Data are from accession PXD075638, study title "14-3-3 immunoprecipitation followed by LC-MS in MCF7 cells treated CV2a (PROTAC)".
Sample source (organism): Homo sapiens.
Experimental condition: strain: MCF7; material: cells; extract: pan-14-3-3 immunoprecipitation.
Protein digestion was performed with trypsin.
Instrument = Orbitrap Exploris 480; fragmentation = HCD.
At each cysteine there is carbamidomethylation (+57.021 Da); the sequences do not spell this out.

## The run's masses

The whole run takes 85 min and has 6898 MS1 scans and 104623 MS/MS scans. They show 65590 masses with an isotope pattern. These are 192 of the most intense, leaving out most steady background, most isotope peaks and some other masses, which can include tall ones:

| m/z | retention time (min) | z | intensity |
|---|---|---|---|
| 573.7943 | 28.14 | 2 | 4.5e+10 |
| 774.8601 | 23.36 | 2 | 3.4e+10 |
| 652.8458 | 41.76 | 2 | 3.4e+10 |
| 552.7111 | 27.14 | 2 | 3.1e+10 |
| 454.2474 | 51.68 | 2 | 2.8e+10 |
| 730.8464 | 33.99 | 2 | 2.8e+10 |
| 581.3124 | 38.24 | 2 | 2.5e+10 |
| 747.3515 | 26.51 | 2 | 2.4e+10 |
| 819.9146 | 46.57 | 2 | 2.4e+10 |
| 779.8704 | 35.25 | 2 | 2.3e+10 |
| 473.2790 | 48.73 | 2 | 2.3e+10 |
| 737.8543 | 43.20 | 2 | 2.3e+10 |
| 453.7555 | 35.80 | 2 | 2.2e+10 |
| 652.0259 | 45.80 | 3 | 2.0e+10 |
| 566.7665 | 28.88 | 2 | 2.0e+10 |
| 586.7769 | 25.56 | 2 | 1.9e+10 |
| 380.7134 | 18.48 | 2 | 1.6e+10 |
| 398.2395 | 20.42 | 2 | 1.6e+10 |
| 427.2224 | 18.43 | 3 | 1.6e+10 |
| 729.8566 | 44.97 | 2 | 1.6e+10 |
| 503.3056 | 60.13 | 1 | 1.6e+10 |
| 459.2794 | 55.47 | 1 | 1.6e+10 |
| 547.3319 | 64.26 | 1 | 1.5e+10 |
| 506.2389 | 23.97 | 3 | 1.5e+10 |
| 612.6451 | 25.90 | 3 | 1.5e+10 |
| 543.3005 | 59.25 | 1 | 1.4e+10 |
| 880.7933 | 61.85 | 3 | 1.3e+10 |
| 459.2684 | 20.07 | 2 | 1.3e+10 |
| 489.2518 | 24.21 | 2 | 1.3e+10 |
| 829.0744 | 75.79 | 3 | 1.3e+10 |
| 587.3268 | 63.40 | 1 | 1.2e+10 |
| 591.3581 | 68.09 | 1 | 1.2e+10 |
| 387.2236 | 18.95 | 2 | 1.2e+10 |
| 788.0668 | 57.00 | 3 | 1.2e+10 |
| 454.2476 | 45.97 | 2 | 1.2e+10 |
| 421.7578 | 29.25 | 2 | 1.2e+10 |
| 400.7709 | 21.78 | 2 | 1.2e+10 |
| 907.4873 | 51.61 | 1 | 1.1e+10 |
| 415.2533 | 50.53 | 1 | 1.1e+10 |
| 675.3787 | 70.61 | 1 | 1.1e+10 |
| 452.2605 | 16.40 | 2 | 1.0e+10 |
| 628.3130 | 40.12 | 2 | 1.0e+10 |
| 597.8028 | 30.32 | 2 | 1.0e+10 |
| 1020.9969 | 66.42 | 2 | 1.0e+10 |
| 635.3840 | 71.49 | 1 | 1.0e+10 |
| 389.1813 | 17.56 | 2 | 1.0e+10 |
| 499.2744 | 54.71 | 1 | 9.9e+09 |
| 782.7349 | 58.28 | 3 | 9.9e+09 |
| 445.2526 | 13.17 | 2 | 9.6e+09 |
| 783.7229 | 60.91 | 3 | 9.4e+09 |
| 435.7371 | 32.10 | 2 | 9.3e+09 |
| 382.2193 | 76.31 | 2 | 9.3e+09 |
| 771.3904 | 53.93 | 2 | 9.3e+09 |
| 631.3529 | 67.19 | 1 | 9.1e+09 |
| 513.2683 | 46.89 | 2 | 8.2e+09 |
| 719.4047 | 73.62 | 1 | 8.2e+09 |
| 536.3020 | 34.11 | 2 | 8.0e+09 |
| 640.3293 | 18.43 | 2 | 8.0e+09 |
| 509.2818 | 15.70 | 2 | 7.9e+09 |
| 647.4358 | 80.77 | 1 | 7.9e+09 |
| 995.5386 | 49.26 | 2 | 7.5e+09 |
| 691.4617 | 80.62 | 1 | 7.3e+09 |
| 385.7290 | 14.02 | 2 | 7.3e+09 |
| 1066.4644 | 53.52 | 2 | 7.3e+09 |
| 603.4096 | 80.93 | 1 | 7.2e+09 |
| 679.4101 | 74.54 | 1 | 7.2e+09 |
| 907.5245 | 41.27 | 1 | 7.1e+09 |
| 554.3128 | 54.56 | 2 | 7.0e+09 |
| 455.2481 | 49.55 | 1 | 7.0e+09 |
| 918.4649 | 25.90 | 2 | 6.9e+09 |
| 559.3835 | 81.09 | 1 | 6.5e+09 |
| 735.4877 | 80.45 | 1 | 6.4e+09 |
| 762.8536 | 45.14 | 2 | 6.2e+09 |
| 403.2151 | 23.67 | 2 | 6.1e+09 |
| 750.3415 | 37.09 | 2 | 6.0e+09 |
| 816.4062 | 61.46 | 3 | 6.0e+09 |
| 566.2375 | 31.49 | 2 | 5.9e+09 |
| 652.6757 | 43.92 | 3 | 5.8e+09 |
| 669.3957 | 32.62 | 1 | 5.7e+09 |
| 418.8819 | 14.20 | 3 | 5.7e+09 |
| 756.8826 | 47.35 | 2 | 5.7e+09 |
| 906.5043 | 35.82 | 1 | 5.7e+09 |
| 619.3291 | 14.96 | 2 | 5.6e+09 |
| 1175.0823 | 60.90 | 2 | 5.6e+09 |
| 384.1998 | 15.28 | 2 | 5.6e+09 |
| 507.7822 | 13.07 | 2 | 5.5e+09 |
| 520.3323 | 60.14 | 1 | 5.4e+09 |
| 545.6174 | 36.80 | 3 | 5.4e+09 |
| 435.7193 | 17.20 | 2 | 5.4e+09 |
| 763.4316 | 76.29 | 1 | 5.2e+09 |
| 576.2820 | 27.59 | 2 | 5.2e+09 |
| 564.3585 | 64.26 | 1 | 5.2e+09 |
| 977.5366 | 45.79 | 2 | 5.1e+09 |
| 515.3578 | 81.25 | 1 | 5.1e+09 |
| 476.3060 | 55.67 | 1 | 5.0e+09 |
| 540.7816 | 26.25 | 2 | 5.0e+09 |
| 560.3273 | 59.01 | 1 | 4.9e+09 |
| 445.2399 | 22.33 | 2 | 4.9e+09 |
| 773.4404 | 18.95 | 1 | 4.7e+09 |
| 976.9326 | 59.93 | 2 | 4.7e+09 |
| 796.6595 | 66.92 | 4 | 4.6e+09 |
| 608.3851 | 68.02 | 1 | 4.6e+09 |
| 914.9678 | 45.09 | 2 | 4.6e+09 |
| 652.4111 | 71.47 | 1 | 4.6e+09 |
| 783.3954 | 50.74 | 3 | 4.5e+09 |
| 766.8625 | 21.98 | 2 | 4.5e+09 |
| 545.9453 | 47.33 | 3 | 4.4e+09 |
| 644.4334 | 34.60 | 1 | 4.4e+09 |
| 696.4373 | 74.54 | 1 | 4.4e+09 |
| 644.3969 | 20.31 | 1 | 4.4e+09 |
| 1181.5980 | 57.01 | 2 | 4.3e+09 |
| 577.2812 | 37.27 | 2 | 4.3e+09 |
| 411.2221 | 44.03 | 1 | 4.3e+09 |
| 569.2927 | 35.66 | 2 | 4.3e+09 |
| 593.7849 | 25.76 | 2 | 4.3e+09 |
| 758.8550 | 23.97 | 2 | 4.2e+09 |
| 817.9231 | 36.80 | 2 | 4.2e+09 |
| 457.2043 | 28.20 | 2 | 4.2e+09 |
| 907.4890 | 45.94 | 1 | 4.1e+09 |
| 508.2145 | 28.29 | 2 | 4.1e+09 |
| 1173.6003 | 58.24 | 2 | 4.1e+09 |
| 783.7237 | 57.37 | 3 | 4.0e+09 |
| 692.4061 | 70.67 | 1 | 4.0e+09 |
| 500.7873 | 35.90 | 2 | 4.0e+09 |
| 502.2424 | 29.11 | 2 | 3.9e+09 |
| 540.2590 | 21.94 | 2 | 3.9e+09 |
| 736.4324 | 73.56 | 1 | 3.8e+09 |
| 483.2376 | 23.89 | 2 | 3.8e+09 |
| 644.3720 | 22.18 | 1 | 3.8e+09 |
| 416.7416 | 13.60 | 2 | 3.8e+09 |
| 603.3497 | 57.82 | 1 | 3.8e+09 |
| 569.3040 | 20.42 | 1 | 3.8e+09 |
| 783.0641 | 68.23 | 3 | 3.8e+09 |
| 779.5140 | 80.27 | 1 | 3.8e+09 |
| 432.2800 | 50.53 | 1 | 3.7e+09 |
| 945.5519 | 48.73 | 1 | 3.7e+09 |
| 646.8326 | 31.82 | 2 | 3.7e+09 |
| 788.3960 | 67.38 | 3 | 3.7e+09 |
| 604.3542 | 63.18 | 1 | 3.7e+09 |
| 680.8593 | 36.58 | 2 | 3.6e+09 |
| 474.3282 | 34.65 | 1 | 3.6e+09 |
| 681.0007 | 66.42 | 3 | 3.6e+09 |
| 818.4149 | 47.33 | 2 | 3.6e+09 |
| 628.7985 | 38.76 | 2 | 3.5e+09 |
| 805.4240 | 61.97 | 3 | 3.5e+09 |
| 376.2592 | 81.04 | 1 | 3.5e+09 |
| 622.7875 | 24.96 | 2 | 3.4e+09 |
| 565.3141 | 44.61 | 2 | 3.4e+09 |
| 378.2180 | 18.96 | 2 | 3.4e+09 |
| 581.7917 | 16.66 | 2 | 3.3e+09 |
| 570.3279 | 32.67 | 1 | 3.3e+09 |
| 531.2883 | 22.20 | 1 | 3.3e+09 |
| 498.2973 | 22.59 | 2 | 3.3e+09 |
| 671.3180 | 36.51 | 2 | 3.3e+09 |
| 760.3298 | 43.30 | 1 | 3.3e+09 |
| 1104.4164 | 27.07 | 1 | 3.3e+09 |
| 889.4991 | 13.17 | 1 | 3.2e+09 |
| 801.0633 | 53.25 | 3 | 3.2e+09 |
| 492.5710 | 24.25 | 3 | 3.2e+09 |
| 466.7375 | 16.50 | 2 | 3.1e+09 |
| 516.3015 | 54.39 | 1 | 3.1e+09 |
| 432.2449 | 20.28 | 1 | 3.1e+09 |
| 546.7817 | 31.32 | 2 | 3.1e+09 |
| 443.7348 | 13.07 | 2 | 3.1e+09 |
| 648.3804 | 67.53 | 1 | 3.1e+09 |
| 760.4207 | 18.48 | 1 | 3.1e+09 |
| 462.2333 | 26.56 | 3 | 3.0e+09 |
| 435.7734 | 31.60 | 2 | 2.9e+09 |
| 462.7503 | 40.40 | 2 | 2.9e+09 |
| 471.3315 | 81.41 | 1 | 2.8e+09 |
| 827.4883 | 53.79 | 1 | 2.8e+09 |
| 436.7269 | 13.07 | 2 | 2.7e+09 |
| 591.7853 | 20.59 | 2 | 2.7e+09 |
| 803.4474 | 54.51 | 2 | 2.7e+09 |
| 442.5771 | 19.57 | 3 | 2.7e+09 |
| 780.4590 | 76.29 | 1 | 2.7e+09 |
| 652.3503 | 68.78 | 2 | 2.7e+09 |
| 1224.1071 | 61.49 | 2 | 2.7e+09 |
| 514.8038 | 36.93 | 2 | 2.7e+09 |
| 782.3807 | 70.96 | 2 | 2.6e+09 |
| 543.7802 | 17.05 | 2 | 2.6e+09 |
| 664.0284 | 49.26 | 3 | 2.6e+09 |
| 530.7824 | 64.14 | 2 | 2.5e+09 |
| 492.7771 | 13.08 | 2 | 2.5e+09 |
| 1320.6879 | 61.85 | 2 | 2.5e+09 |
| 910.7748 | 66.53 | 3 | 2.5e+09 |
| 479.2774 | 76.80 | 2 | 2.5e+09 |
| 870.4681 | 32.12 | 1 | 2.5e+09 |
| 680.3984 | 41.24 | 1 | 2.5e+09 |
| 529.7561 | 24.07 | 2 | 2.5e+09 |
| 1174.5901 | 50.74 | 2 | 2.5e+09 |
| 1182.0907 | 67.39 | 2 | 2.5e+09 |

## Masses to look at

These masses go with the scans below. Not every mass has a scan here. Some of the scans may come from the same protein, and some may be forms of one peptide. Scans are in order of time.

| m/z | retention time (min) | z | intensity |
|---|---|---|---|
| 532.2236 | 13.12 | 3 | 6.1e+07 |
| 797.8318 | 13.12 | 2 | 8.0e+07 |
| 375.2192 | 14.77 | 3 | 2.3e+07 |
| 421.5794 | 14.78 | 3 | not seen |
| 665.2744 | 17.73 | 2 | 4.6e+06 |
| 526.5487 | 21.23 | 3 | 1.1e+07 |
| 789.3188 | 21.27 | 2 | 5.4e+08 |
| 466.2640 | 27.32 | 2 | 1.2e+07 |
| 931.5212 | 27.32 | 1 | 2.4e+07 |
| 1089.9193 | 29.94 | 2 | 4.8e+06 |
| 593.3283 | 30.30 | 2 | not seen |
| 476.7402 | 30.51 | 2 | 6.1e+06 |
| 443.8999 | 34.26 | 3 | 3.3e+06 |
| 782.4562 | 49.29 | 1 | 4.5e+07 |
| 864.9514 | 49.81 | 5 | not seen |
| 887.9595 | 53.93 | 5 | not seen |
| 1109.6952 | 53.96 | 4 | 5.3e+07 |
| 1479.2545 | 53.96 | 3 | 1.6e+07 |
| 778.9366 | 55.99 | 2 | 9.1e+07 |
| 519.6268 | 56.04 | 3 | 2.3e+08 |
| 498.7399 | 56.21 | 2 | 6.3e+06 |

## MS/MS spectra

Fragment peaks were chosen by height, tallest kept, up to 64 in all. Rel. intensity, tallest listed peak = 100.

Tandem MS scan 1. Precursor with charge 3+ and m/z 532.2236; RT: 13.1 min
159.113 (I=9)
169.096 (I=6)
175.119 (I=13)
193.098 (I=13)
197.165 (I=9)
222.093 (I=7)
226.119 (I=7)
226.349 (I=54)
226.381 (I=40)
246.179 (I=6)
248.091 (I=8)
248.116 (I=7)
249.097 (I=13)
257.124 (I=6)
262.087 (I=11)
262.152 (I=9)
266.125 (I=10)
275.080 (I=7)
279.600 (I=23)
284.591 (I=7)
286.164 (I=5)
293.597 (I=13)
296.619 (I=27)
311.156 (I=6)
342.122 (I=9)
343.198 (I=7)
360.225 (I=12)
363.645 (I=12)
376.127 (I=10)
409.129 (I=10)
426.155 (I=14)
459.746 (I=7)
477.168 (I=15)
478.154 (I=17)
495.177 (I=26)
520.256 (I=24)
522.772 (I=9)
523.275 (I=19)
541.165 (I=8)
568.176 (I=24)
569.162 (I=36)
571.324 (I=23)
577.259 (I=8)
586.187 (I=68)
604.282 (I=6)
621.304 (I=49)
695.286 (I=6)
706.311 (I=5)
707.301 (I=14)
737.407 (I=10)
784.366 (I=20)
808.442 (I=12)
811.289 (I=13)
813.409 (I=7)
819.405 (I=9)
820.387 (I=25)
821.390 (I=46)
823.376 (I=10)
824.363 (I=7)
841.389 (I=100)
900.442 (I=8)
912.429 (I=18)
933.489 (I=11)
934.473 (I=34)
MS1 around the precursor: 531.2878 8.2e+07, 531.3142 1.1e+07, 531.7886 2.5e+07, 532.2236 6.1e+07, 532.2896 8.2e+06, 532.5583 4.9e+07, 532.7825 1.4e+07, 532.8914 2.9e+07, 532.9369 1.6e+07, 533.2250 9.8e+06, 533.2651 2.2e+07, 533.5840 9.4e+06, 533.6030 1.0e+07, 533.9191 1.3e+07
ID: QHCCPAGYTCNVK (99%)
Interpreted peaks:
246.179: y2
360.225: y3
520.256: y4
621.304: y5
311.156: y5(2+)
784.366: y6
841.389: y7
912.429: y8
266.125: b2
426.155: b3
586.187: b4
293.597: b4(2+)
342.122: b5(2+)
811.289: b7
343.198: y3-NH3
604.282: y5-NH3
823.376: y7-H2O
824.363: y7-NH3
248.116: b2-H2O
249.097: b2-NH3
409.129: b3-NH3
568.176: b4-H2O
569.162: b4-NH3
284.591: b4-H2O(2+)
169.096: int PA
226.119: int PAG
262.087: int TC
275.080: int CN
376.127: int TCN

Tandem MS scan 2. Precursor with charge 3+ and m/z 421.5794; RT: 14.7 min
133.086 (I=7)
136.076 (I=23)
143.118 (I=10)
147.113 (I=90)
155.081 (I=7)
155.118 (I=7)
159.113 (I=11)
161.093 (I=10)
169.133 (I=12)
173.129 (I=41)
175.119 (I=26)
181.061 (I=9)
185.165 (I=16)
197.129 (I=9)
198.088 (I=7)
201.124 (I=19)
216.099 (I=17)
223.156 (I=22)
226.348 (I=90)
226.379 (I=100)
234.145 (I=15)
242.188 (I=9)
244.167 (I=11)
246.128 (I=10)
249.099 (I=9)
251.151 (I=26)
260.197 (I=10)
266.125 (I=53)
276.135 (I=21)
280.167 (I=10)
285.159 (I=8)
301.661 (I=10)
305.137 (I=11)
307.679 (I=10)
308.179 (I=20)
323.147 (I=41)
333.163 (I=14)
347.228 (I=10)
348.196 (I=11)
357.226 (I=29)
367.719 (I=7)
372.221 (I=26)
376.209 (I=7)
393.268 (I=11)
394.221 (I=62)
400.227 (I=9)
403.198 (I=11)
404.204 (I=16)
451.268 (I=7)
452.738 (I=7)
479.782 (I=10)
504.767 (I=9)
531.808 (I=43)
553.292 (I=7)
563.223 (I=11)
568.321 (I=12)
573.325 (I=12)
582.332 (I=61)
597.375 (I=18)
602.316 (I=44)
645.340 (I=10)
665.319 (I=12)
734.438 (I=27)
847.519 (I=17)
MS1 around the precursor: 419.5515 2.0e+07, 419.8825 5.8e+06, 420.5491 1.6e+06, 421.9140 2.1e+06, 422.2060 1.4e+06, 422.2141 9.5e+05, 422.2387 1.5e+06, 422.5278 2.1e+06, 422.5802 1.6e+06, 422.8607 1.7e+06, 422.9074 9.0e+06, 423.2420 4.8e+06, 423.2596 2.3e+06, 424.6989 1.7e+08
ID: VTSQLHHLSIK (99%)
Interpreted peaks:
147.113: y1
260.197: y2
347.228: y3
597.375: y5
734.438: y6
367.719: y6(2+)
847.519: y7
531.808: y9(2+)
582.332: y10(2+)
201.124: b2
242.188: y2-H2O
479.782: y8-NH3(2+)
573.325: y10-H2O(2+)
173.129: a2
451.268: int HLSI

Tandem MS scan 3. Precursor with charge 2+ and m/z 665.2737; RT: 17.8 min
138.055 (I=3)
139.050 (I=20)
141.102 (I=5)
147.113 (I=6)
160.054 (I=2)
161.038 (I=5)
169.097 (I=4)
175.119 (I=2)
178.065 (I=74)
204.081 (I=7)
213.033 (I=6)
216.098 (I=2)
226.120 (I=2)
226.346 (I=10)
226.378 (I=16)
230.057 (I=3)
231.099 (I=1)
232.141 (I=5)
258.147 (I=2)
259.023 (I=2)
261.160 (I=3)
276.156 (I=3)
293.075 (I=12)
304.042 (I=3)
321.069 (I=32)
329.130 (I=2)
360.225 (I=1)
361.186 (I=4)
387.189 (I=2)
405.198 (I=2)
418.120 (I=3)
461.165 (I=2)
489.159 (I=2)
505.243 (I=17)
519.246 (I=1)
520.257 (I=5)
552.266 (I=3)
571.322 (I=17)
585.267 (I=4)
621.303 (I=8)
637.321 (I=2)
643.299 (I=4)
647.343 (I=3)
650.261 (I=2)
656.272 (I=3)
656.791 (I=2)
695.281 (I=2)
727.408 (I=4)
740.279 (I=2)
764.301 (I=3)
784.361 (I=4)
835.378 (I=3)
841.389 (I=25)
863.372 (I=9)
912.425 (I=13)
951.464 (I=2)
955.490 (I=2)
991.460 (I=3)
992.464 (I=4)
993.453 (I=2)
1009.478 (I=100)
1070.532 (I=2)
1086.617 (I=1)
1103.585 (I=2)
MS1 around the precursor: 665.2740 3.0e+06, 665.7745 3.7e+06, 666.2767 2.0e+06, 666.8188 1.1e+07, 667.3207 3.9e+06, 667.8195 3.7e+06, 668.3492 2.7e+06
Against scan 1, this peptide measures about 265.12 Da lighter. Shared peaks include scan 1's y3, y4, y5, y6, y7 and y8. Shifted by that mass: scan 1's b4 to 321.069 (b2 here).
ID: CCPAGYTCNVK (99%)
Interpreted peaks:
147.113: y1
360.225: y3
520.257: y4
621.303: y5
784.361: y6
841.389: y7
912.425: y8
1009.478: y9
505.243: y9(2+)
321.069: b2
418.120: b3
489.159: b4
991.460: y9-H2O
293.075: a2
461.165: a4
656.272: precursor-H2O(2+)
141.102: int PA-CO
169.097: int PA
226.120: int PAG
329.130: int CPA
650.261: int PAGYTC
992.464: y9-H2O isotope

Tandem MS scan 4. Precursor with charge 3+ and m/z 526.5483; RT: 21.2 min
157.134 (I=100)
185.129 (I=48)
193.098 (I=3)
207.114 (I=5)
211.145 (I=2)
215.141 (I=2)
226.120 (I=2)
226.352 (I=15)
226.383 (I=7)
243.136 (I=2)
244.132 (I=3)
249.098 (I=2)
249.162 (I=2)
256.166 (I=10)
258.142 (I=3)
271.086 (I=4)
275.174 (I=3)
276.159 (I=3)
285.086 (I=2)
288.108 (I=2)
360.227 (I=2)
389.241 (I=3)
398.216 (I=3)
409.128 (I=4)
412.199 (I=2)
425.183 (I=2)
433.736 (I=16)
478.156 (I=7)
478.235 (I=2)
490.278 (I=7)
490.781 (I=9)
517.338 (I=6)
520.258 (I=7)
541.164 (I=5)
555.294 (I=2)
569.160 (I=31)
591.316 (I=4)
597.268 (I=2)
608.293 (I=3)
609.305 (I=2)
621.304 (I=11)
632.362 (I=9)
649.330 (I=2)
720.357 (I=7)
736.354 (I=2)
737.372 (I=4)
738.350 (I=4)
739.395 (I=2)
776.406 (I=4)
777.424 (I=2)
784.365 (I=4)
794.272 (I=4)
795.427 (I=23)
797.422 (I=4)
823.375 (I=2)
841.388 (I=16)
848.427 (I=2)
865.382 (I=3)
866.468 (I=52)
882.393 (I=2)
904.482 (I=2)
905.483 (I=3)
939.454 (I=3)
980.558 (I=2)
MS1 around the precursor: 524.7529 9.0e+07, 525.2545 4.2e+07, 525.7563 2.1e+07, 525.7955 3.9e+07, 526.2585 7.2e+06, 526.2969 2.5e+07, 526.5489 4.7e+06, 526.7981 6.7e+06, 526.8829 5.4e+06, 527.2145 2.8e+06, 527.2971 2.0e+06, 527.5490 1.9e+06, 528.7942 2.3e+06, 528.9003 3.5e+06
Against scan 1, this peptide measures about 17.03 Da lighter. Shared peaks include scan 1's y3, y4, y5, y6 and y7. Shifted by that mass, divided by the ion's charge: scan 1's b2 to 249.098, b3 to 409.128, b4 to 569.160, b4(2+) to 285.086, b7 to 794.272.
ID: [-17.0265]-QHCCPAGYTCNVK (99%)
Interpreted peaks:
360.227: y3
520.258: y4
621.304: y5
784.365: y6
841.388: y7
249.098: b2
409.128: b3
569.160: b4
285.086: b4(2+)
794.272: b7
823.375: y7-H2O
412.199: y7-H2O(2+)
541.164: a4

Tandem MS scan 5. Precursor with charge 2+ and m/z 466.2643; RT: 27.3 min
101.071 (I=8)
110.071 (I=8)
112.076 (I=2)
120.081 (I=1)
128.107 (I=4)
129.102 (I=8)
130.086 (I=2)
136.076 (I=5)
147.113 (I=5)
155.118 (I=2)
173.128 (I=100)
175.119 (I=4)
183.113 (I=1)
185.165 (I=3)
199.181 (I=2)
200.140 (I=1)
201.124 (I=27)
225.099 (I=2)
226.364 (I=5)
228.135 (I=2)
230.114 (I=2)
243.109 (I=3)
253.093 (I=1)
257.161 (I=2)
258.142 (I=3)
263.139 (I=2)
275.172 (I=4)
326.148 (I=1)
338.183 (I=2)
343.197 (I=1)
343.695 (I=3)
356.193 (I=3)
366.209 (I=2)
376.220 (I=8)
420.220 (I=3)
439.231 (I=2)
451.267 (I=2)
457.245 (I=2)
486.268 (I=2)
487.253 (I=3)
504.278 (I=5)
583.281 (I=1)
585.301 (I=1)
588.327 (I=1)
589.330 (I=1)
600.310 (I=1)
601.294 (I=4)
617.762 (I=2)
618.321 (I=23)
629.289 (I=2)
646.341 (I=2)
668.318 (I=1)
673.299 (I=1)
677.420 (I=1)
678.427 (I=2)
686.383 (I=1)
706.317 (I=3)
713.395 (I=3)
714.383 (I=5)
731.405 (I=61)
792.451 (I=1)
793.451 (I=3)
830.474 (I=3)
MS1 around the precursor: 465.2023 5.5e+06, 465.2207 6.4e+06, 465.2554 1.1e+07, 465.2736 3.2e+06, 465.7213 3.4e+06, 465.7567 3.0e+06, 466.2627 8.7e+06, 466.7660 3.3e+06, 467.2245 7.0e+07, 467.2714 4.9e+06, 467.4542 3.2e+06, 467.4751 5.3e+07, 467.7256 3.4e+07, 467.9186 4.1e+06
ID: TVINQTQK (99%)
Interpreted peaks:
147.113: y1
275.172: y2
376.220: y3
504.278: y4
618.321: y5
731.405: y6
366.209: y6(2+)
830.474: y7
201.124: b2
129.102: y1-H2O
130.086: y1-NH3
257.161: y2-H2O
258.142: y2-NH3
486.268: y4-H2O
487.253: y4-NH3
600.310: y5-H2O
601.294: y5-NH3
713.395: y6-H2O
714.383: y6-NH3
183.113: b2-H2O
173.128: a2
200.140: int IN-CO
228.135: int IN
230.114: int QT
243.109: int NQ
356.193: int INQ
457.245: int INQT
101.071: immonium Q

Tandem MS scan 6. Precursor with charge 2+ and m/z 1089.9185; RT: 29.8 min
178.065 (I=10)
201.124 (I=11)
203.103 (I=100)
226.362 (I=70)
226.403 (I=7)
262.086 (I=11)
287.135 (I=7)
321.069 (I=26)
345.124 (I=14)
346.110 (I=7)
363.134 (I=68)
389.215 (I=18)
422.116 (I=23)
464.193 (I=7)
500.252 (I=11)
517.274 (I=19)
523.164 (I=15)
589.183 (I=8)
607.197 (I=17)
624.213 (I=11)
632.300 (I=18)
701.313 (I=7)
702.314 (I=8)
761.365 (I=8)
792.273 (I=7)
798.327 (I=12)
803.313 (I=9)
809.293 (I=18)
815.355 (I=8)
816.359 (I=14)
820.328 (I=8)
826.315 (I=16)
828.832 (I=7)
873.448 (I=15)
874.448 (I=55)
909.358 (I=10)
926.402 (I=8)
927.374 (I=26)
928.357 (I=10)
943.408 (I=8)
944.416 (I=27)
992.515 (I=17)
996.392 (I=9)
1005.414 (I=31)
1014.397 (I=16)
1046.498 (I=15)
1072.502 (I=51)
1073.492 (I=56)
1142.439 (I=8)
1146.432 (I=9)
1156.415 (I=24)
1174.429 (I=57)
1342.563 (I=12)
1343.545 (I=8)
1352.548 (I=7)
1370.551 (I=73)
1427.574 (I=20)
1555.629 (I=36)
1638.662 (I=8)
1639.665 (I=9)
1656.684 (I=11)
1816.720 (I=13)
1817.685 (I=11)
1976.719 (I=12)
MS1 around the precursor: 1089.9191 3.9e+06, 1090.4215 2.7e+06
ID: DIGCDQHTSCPVGQTCCPS (99%)
Interpreted peaks:
203.103: y2
363.134: y3
523.164: y4
624.213: y5
809.293: y7
1005.414: y9
826.315: b7
1014.397: b9
1174.429: b10
1370.551: b12
1427.574: b13
1555.629: b14
1656.684: b15
1816.720: b16
345.124: y3-H2O
792.273: y7-NH3
909.358: b8-H2O
996.392: b9-H2O
1156.415: b10-H2O
1352.548: b12-H2O
1638.662: b15-H2O
1639.665: b15-NH3
820.328: b15-NH3(2+)
201.124: a2
798.327: a7
1146.432: a10
1342.563: a12
262.086: int TC
287.135: int GQT
321.069: int CC
422.116: int TCC

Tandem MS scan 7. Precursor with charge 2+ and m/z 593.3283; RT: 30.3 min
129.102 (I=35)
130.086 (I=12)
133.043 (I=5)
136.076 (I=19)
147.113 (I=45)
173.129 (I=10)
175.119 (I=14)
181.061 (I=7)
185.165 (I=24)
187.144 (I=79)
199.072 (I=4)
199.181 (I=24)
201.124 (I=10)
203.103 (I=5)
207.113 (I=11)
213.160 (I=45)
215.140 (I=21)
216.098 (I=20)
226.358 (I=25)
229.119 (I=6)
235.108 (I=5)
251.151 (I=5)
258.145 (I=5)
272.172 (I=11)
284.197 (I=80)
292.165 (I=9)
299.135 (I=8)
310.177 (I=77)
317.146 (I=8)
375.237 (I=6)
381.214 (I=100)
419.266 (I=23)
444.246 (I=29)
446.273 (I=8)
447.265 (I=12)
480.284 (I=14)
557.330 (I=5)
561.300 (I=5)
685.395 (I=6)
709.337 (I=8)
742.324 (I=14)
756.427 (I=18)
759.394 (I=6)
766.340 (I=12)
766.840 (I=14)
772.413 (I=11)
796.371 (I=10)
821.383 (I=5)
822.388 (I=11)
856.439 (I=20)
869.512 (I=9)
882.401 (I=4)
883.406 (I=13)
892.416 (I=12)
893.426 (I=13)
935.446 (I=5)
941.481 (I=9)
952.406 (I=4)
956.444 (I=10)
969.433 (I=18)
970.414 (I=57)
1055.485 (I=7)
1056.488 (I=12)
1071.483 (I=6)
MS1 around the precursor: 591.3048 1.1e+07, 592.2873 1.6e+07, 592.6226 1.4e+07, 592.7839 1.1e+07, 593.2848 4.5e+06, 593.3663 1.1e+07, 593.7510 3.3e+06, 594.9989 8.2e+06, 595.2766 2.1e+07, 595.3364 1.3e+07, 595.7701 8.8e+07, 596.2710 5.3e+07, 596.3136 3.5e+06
ID: SQTLAQLPAEK (90%)
Interpreted peaks:
147.113: y1
444.246: y4
557.330: y5
685.395: y6
756.427: y7
869.512: y8
216.098: b2
317.146: b3
129.102: y1-H2O
130.086: y1-NH3
258.145: y2-H2O
199.072: b2-NH3
299.135: b3-H2O

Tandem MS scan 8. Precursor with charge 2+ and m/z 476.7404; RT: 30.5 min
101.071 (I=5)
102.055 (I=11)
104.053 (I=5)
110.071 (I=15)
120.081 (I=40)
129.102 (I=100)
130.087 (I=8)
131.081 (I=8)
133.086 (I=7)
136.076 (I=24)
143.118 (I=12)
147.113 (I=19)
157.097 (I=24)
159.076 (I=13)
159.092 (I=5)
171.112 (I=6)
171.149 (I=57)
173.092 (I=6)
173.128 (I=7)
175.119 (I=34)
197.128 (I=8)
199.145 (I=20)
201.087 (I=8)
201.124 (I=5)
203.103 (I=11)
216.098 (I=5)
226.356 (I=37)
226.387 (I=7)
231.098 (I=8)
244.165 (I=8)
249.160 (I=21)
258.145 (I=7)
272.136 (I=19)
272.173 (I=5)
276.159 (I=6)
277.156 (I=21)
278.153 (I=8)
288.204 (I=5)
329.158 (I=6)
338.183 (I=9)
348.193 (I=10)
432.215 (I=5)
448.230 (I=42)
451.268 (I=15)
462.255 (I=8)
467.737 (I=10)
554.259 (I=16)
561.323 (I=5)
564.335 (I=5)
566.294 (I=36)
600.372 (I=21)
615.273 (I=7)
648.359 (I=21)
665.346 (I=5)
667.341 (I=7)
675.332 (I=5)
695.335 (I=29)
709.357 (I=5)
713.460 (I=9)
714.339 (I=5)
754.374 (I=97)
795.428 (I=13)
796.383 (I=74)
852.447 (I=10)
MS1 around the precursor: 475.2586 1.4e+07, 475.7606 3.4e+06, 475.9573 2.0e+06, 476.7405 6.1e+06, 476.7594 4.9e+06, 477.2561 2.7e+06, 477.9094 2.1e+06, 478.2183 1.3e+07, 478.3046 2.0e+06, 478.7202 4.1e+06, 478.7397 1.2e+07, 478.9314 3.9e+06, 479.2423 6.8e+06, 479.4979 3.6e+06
ID: GVTEDYLR (99%)
Interpreted peaks:
175.119: y1
288.204: y2
451.268: y3
566.294: y4
695.335: y5
796.383: y6
448.230: y7(2+)
157.097: b2
258.145: b3
129.102: a2
467.737: precursor-H2O(2+)
102.055: immonium E
136.076: immonium Y

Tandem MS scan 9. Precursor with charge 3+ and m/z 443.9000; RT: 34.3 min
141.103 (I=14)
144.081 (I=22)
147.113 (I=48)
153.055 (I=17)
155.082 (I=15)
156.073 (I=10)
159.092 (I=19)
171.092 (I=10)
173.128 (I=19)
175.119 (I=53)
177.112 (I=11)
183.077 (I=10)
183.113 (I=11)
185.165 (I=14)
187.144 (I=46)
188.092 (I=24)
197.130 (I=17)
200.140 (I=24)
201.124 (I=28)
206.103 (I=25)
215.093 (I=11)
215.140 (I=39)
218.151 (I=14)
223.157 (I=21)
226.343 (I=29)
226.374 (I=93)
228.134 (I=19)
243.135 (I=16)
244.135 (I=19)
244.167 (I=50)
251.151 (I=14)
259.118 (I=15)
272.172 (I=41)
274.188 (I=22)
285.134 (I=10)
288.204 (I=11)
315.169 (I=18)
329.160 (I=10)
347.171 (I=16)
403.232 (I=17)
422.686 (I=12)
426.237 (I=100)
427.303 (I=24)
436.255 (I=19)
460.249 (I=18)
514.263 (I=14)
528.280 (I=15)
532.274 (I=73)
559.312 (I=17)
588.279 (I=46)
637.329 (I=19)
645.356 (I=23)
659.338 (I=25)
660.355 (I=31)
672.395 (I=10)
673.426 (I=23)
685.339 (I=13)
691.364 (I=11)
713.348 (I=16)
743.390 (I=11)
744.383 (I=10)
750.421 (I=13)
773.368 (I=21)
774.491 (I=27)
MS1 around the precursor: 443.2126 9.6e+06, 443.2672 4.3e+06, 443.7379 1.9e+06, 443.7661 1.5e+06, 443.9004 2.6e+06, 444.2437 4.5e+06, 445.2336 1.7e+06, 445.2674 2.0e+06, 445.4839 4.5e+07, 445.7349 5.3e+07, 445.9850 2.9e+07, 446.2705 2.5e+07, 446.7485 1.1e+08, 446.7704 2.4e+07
ID: KALCDPLEEVR (99%)
Interpreted peaks:
175.119: y1
274.188: y2
403.232: y3
532.274: y4
645.356: y5
200.140: b2
588.279: b5
685.339: b6
514.263: y4-H2O
183.113: b2-NH3

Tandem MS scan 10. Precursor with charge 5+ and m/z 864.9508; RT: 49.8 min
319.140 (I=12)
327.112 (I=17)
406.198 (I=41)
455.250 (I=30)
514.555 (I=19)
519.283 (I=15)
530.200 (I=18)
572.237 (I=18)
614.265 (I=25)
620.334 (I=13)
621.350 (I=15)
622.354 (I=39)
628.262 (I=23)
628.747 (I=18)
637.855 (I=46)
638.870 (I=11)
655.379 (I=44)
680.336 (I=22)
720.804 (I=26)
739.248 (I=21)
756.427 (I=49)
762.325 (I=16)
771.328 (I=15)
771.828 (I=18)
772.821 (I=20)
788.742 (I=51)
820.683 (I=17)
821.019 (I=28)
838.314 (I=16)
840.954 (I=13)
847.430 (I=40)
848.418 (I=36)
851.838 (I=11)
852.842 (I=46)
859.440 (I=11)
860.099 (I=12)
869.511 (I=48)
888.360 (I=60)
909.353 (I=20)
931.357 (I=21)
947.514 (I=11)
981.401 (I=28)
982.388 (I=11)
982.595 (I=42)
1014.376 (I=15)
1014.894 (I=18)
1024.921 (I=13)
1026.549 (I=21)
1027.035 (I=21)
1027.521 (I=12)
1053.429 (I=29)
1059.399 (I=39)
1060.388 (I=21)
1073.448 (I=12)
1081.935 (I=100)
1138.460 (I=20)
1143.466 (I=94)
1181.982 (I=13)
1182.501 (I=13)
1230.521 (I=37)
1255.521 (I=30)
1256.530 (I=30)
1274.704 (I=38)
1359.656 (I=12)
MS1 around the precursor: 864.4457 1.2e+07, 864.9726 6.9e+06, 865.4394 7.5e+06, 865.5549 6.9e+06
ID: IGCDQHTSCPVGQTCCPSLGGSWACCQLPHAVCCEDR (99%)
Interpreted peaks:
739.248: y5
838.314: y6
909.353: y7
1143.466: y9
572.237: y9(2+)
772.821: y12(2+)
852.842: y13(2+)
888.360: y14(2+)
981.401: y15(2+)
1024.921: y16(2+)
1053.429: y17(2+)
1081.935: y18(2+)
1138.460: y19(2+)
1181.982: y20(2+)
1230.521: y21(2+)
820.683: y21(3+)
1059.399: b9
530.200: b9(2+)
1255.521: b11
628.262: b11(2+)
720.804: b13(2+)
771.328: b14(2+)
931.357: b16(2+)
762.325: b14-H2O(2+)
1014.894: b18-NH3(2+)
771.828: b14(2+) isotope
821.019: y21(3+) isotope
1256.530: b11 isotope

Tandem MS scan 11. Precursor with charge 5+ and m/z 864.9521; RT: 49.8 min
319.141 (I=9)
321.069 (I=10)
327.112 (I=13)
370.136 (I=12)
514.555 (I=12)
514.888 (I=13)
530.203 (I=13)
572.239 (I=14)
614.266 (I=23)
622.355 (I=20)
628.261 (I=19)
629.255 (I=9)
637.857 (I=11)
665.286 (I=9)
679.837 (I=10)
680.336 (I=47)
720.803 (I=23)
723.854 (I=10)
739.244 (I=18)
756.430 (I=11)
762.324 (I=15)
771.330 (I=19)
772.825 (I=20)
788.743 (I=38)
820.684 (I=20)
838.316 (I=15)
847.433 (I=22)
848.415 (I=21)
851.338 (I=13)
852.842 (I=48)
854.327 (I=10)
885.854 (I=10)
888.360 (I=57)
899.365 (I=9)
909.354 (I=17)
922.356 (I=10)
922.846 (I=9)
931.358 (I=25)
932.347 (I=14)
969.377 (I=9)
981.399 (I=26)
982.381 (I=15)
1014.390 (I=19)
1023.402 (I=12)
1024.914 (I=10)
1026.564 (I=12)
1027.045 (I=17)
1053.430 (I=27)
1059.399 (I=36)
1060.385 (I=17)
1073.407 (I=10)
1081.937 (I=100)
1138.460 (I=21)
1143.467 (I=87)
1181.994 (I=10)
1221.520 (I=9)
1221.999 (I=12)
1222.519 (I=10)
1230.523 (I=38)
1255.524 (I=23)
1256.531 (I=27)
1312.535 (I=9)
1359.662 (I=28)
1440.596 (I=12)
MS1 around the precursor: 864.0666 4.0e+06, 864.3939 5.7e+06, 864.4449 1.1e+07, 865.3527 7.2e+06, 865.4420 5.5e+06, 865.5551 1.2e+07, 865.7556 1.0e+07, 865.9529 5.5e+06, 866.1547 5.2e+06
Same precursor as scan 10 and at about the same time. Recurring here: that scan's y15(2+), y16(2+), y17(2+), y18(2+), y19(2+), y20(2+), y21(2+) and y21(3+).
ID: IGCDQHTSCPVGQTCCPSLGGSWACCQLPHAVCCEDR (99%)
Interpreted peaks:
739.244: y5
370.136: y5(2+)
838.316: y6
909.354: y7
1143.467: y9
572.239: y9(2+)
1256.531: y10
772.825: y12(2+)
852.842: y13(2+)
888.360: y14(2+)
981.399: y15(2+)
1024.914: y16(2+)
1053.430: y17(2+)
1081.937: y18(2+)
1138.460: y19(2+)
1181.994: y20(2+)
1230.523: y21(2+)
820.684: y21(3+)
899.365: b8
1059.399: b9
530.203: b9(2+)
1255.524: b11
628.261: b11(2+)
1312.535: b12
1440.596: b13
720.803: b13(2+)
771.330: b14(2+)
851.338: b15(2+)
931.358: b16(2+)
1023.402: b18(2+)
1073.407: y18-NH3(2+)
1221.520: y21-H2O(2+)
1221.999: y21-NH3(2+)
762.324: b14-H2O(2+)
922.356: b16-H2O(2+)
922.846: b16-NH3(2+)
1014.390: b18-H2O(2+)
321.069: int CC

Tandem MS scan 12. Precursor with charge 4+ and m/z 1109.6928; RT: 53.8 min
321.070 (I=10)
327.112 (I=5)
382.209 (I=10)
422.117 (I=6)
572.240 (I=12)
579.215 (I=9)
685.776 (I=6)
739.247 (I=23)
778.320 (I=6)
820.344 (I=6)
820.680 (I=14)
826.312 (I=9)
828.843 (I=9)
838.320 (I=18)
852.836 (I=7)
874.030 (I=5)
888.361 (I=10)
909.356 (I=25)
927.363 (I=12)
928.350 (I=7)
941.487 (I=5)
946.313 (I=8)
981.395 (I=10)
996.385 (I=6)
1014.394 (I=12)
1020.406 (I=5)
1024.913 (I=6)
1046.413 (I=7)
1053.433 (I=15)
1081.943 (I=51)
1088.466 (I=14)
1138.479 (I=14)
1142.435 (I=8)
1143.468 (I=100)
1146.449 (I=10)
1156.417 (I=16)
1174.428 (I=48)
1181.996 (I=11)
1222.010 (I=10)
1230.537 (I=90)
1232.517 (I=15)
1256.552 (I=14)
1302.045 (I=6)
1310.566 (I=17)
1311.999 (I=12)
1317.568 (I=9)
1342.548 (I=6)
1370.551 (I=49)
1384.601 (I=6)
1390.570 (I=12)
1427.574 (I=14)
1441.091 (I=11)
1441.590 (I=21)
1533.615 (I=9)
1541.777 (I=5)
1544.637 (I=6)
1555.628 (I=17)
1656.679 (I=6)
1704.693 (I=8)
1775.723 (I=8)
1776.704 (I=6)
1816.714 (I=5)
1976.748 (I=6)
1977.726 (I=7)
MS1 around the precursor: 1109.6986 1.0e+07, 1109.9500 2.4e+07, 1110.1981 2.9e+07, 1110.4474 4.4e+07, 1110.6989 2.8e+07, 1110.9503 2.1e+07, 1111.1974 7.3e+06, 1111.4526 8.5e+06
Against scan 11, the neutral mass is about 115.02 Da heavier. The peaks in common include that scan's y15(2+), y16(2+), y17(2+), y18(2+), y19(2+), y20(2+), y21(2+) and y21(3+). Shifted by that mass, divided by the ion's charge: that scan's b8 to 1014.394 (b9 here), b9 to 1174.428 (b10 here), b11 to 1370.551 (b12 here), b11(2+) to 685.776 (b12(2+) here), b12 to 1427.574 (b13 here).
ID: DIGCDQHTSCPVGQTCCPSLGGSWACCQLPHAVCCEDR (99%)
Interpreted peaks:
579.215: y4
739.247: y5
838.320: y6
909.356: y7
1046.413: y8
1143.468: y9
572.240: y9(2+)
1256.552: y10
1384.601: y11
1544.637: y12
1704.693: y13
852.836: y13(2+)
1775.723: y14
888.361: y14(2+)
981.395: y15(2+)
1024.913: y16(2+)
1053.433: y17(2+)
1081.943: y18(2+)
1138.479: y19(2+)
1181.996: y20(2+)
1230.537: y21(2+)
820.680: y21(3+)
874.030: y22(3+)
1390.570: y23(2+)
1441.091: y24(2+)
1533.615: y26(2+)
826.312: b7
927.363: b8
1014.394: b9
1174.428: b10
1370.551: b12
685.776: b12(2+)
1427.574: b13
1555.628: b14
778.320: b14(2+)
1656.679: b15
828.843: b15(2+)
1816.714: b16
1976.748: b17
1222.010: y21-NH3(2+)
1302.045: y22-NH3(2+)
996.385: b9-H2O
1156.417: b10-H2O
1342.548: a12
321.070: int CC
382.209: int PVGQ
422.117: int TCC
1441.590: y24(2+) isotope

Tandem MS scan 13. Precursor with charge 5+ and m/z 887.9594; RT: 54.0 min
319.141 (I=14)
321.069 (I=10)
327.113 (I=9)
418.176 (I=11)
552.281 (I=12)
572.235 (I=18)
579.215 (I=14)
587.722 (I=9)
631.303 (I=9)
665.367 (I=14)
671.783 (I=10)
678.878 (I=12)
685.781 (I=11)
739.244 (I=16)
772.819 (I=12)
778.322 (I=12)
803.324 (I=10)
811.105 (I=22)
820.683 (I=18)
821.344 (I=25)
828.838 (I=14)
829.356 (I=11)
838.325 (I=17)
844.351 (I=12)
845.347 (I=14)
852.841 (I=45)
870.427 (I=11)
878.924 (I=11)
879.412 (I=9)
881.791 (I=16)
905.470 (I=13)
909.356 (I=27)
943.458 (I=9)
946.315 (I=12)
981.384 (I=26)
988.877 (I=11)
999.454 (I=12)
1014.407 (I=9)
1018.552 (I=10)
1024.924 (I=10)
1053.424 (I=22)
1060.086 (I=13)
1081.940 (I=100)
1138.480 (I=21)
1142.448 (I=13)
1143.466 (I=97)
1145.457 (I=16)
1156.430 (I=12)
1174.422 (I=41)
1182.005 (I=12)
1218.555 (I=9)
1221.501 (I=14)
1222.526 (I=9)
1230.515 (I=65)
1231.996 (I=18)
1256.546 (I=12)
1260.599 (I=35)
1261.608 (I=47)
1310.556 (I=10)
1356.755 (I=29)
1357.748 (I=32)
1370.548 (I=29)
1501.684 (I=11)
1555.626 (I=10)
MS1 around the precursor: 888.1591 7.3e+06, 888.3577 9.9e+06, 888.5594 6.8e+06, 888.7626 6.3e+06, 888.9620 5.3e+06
Same neutral mass as scan 12, at another charge and at about the same time. The peaks in common include that scan's y15(2+), y16(2+), y17(2+), y18(2+), y19(2+), y20(2+), y21(2+) and y21(3+).
ID: DIGCDQHTSCPVGQTCCPSLGGSWACCQLPHAVCCEDR (99%)
Interpreted peaks:
579.215: y4
739.244: y5
838.325: y6
909.356: y7
1143.466: y9
572.235: y9(2+)
1256.546: y10
772.819: y12(2+)
852.841: y13(2+)
981.384: y15(2+)
1024.924: y16(2+)
1053.424: y17(2+)
1081.940: y18(2+)
1138.480: y19(2+)
1182.005: y20(2+)
1230.515: y21(2+)
820.683: y21(3+)
1310.556: y22(2+)
1014.407: b9
1174.422: b10
587.722: b10(2+)
1370.548: b12
685.781: b12(2+)
1555.626: b14
778.322: b14(2+)
828.838: b15(2+)
988.877: b17(2+)
1221.501: y21-H2O(2+)
1156.430: b10-H2O
321.069: int CC
Apparently also in the isolation window: ASMQPIQIAEGTGITTR/2 at m/z 887.46, with b4 418.176, y9 905.470, y10 1018.552, y13 1356.755

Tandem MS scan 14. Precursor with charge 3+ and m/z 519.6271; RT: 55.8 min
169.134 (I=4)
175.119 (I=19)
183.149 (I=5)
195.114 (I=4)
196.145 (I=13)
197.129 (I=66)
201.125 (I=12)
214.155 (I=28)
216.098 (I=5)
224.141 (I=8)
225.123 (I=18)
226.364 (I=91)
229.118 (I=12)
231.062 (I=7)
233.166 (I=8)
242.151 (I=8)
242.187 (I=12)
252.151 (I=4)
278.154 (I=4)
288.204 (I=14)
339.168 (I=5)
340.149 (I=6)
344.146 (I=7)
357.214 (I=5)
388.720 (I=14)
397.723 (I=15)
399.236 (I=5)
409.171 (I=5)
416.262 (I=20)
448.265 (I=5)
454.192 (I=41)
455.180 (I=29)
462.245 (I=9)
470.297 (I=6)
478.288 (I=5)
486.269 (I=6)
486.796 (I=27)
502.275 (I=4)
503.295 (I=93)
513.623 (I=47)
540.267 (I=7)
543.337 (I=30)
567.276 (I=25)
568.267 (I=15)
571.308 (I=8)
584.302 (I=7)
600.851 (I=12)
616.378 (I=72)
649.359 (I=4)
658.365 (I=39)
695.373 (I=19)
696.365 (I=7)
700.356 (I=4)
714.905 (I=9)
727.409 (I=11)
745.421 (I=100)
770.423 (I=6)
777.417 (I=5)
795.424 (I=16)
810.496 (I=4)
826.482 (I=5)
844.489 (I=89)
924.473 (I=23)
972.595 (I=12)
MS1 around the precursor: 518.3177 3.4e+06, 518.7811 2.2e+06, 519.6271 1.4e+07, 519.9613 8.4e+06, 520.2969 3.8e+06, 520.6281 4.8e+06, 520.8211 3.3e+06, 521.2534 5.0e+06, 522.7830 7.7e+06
ID: QLDDLKVELSQLR (99%)
Interpreted peaks:
175.119: y1
288.204: y2
416.262: y3
503.295: y4
252.151: y4(2+)
616.378: y5
745.421: y6
844.489: y7
486.796: y8(2+)
543.337: y9(2+)
600.851: y10(2+)
658.365: y11(2+)
714.905: y12(2+)
242.151: b2
571.308: b10(2+)
399.236: y3-NH3
486.269: y4-NH3
727.409: y6-H2O
826.482: y7-H2O
478.288: y8-NH3(2+)
649.359: y11-H2O(2+)
224.141: b2-H2O
225.123: b2-NH3
339.168: b3-H2O
340.149: b3-NH3
454.192: b4-H2O
455.180: b4-NH3
567.276: b5-H2O
568.267: b5-NH3
695.373: b6-H2O
795.424: b7-NH3
397.723: b7-H2O(2+)
924.473: b8-NH3
462.245: b8-H2O(2+)
214.155: a2
513.623: precursor-H2O(3+)
201.125: int LS
216.098: int SQ
229.118: int LD
231.062: int DD
242.187: int LK
344.146: int LDD
357.214: int DLK
470.297: int LKVE

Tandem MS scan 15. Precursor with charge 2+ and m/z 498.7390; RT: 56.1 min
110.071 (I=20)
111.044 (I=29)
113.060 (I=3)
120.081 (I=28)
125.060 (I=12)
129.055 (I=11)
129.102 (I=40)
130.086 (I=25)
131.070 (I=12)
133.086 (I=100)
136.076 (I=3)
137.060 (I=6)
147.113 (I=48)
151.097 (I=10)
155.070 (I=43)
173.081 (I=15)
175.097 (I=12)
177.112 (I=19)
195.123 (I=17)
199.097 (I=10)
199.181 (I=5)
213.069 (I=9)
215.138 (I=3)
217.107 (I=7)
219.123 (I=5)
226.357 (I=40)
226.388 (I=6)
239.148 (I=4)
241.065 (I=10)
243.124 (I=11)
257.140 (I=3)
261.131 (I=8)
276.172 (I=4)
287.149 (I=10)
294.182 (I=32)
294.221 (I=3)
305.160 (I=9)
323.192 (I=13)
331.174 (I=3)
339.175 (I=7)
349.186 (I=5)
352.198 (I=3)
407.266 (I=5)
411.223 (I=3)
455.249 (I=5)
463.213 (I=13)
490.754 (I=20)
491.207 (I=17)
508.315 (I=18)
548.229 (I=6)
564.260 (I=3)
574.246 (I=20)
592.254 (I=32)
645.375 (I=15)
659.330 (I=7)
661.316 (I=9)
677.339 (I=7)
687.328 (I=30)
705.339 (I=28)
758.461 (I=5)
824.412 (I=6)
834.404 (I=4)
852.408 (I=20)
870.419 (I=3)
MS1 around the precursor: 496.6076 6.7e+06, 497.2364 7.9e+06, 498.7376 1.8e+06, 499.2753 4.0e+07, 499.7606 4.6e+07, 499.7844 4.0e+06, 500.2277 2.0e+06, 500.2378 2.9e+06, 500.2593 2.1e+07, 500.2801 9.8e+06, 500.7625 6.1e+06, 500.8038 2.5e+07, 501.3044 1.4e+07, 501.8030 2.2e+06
ID: unassigned

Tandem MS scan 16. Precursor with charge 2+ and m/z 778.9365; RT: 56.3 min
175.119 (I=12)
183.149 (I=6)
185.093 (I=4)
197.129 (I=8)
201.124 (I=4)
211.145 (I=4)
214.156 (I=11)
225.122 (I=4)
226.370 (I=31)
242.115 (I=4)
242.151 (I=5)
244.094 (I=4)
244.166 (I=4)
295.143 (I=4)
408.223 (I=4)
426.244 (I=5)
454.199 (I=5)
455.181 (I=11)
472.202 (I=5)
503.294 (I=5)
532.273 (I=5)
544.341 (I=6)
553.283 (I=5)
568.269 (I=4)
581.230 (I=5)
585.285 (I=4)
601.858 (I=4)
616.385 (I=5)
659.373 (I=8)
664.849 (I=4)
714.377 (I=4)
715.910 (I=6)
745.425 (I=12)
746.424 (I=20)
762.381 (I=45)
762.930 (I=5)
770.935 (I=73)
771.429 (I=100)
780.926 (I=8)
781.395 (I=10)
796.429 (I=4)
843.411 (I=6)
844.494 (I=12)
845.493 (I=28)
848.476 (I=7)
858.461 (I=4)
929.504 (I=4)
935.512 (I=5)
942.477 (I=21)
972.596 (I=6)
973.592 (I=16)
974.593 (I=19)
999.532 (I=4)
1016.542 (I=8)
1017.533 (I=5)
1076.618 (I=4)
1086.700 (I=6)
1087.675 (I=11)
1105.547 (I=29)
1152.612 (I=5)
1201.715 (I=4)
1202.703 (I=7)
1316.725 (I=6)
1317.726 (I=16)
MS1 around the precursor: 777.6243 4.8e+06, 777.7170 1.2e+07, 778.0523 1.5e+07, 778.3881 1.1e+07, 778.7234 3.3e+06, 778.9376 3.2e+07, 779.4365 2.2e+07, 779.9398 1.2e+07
The same neutral mass as scan 14, at another charge and at about the same time. Recurring here: scan 14's b2, y1, y4, y5, y6 and y7.
ID: QLDDLKVELSQLR (90%)
Interpreted peaks:
175.119: y1
503.294: y4
616.385: y5
745.425: y6
844.494: y7
972.596: y8
242.151: b2
472.202: b4
585.285: b5
225.122: b2-NH3
454.199: b4-H2O
455.181: b4-NH3
568.269: b5-NH3
214.156: a2

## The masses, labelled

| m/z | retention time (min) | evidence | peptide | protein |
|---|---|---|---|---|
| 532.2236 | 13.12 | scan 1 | QHCCPAGYTCNVK | GRN |
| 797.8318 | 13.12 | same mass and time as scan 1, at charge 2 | QHCCPAGYTCNVK | GRN |
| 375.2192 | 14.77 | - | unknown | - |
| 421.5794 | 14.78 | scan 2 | VTSQLHHLSIK | PPFIBP2 |
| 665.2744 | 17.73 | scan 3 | CCPAGYTCNVK | GRN |
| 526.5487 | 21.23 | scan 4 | [-17.0265]-QHCCPAGYTCNVK | GRN |
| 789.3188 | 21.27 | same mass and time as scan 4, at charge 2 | [-17.0265]-QHCCPAGYTCNVK | GRN |
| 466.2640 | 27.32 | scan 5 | TVINQTQK | RPL35 |
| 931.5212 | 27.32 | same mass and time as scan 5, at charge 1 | TVINQTQK | RPL35 |
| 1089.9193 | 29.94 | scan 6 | DIGCDQHTSCPVGQTCCPS | GRN |
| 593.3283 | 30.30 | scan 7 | SQTLAQLPAEK | HIVEP3 |
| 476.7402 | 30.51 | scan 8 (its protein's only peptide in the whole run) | GVTEDYLR | PRR5 (rests on one peptide) |
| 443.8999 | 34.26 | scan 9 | KALCDPLEEVR | GCN1 |
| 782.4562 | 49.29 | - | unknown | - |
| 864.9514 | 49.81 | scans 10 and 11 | IGCDQHTSCPVGQTCCPSLGGSWACCQLPHAVCCEDR | GRN |
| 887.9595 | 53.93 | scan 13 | DIGCDQHTSCPVGQTCCPSLGGSWACCQLPHAVCCEDR | GRN |
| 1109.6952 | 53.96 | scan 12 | DIGCDQHTSCPVGQTCCPSLGGSWACCQLPHAVCCEDR | GRN |
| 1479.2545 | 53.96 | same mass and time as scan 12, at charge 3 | DIGCDQHTSCPVGQTCCPSLGGSWACCQLPHAVCCEDR | GRN |
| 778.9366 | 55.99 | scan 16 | QLDDLKVELSQLR | RPL35 |
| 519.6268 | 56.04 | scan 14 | QLDDLKVELSQLR | RPL35 |
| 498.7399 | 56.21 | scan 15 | unknown | - |

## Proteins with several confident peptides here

- Scans 1, 3, 4, 6, 10, 11, 12 and 13: 5 peptides of Progranulin (GRN, P28799). These scans cover residues 441-491 of its 593 residues.
- Scans 5, 14 and 16: 2 peptides of Large ribosomal subunit protein uL29 (RPL35, P42766). These scans cover residues 20-32 and 59-66 of its 123 residues.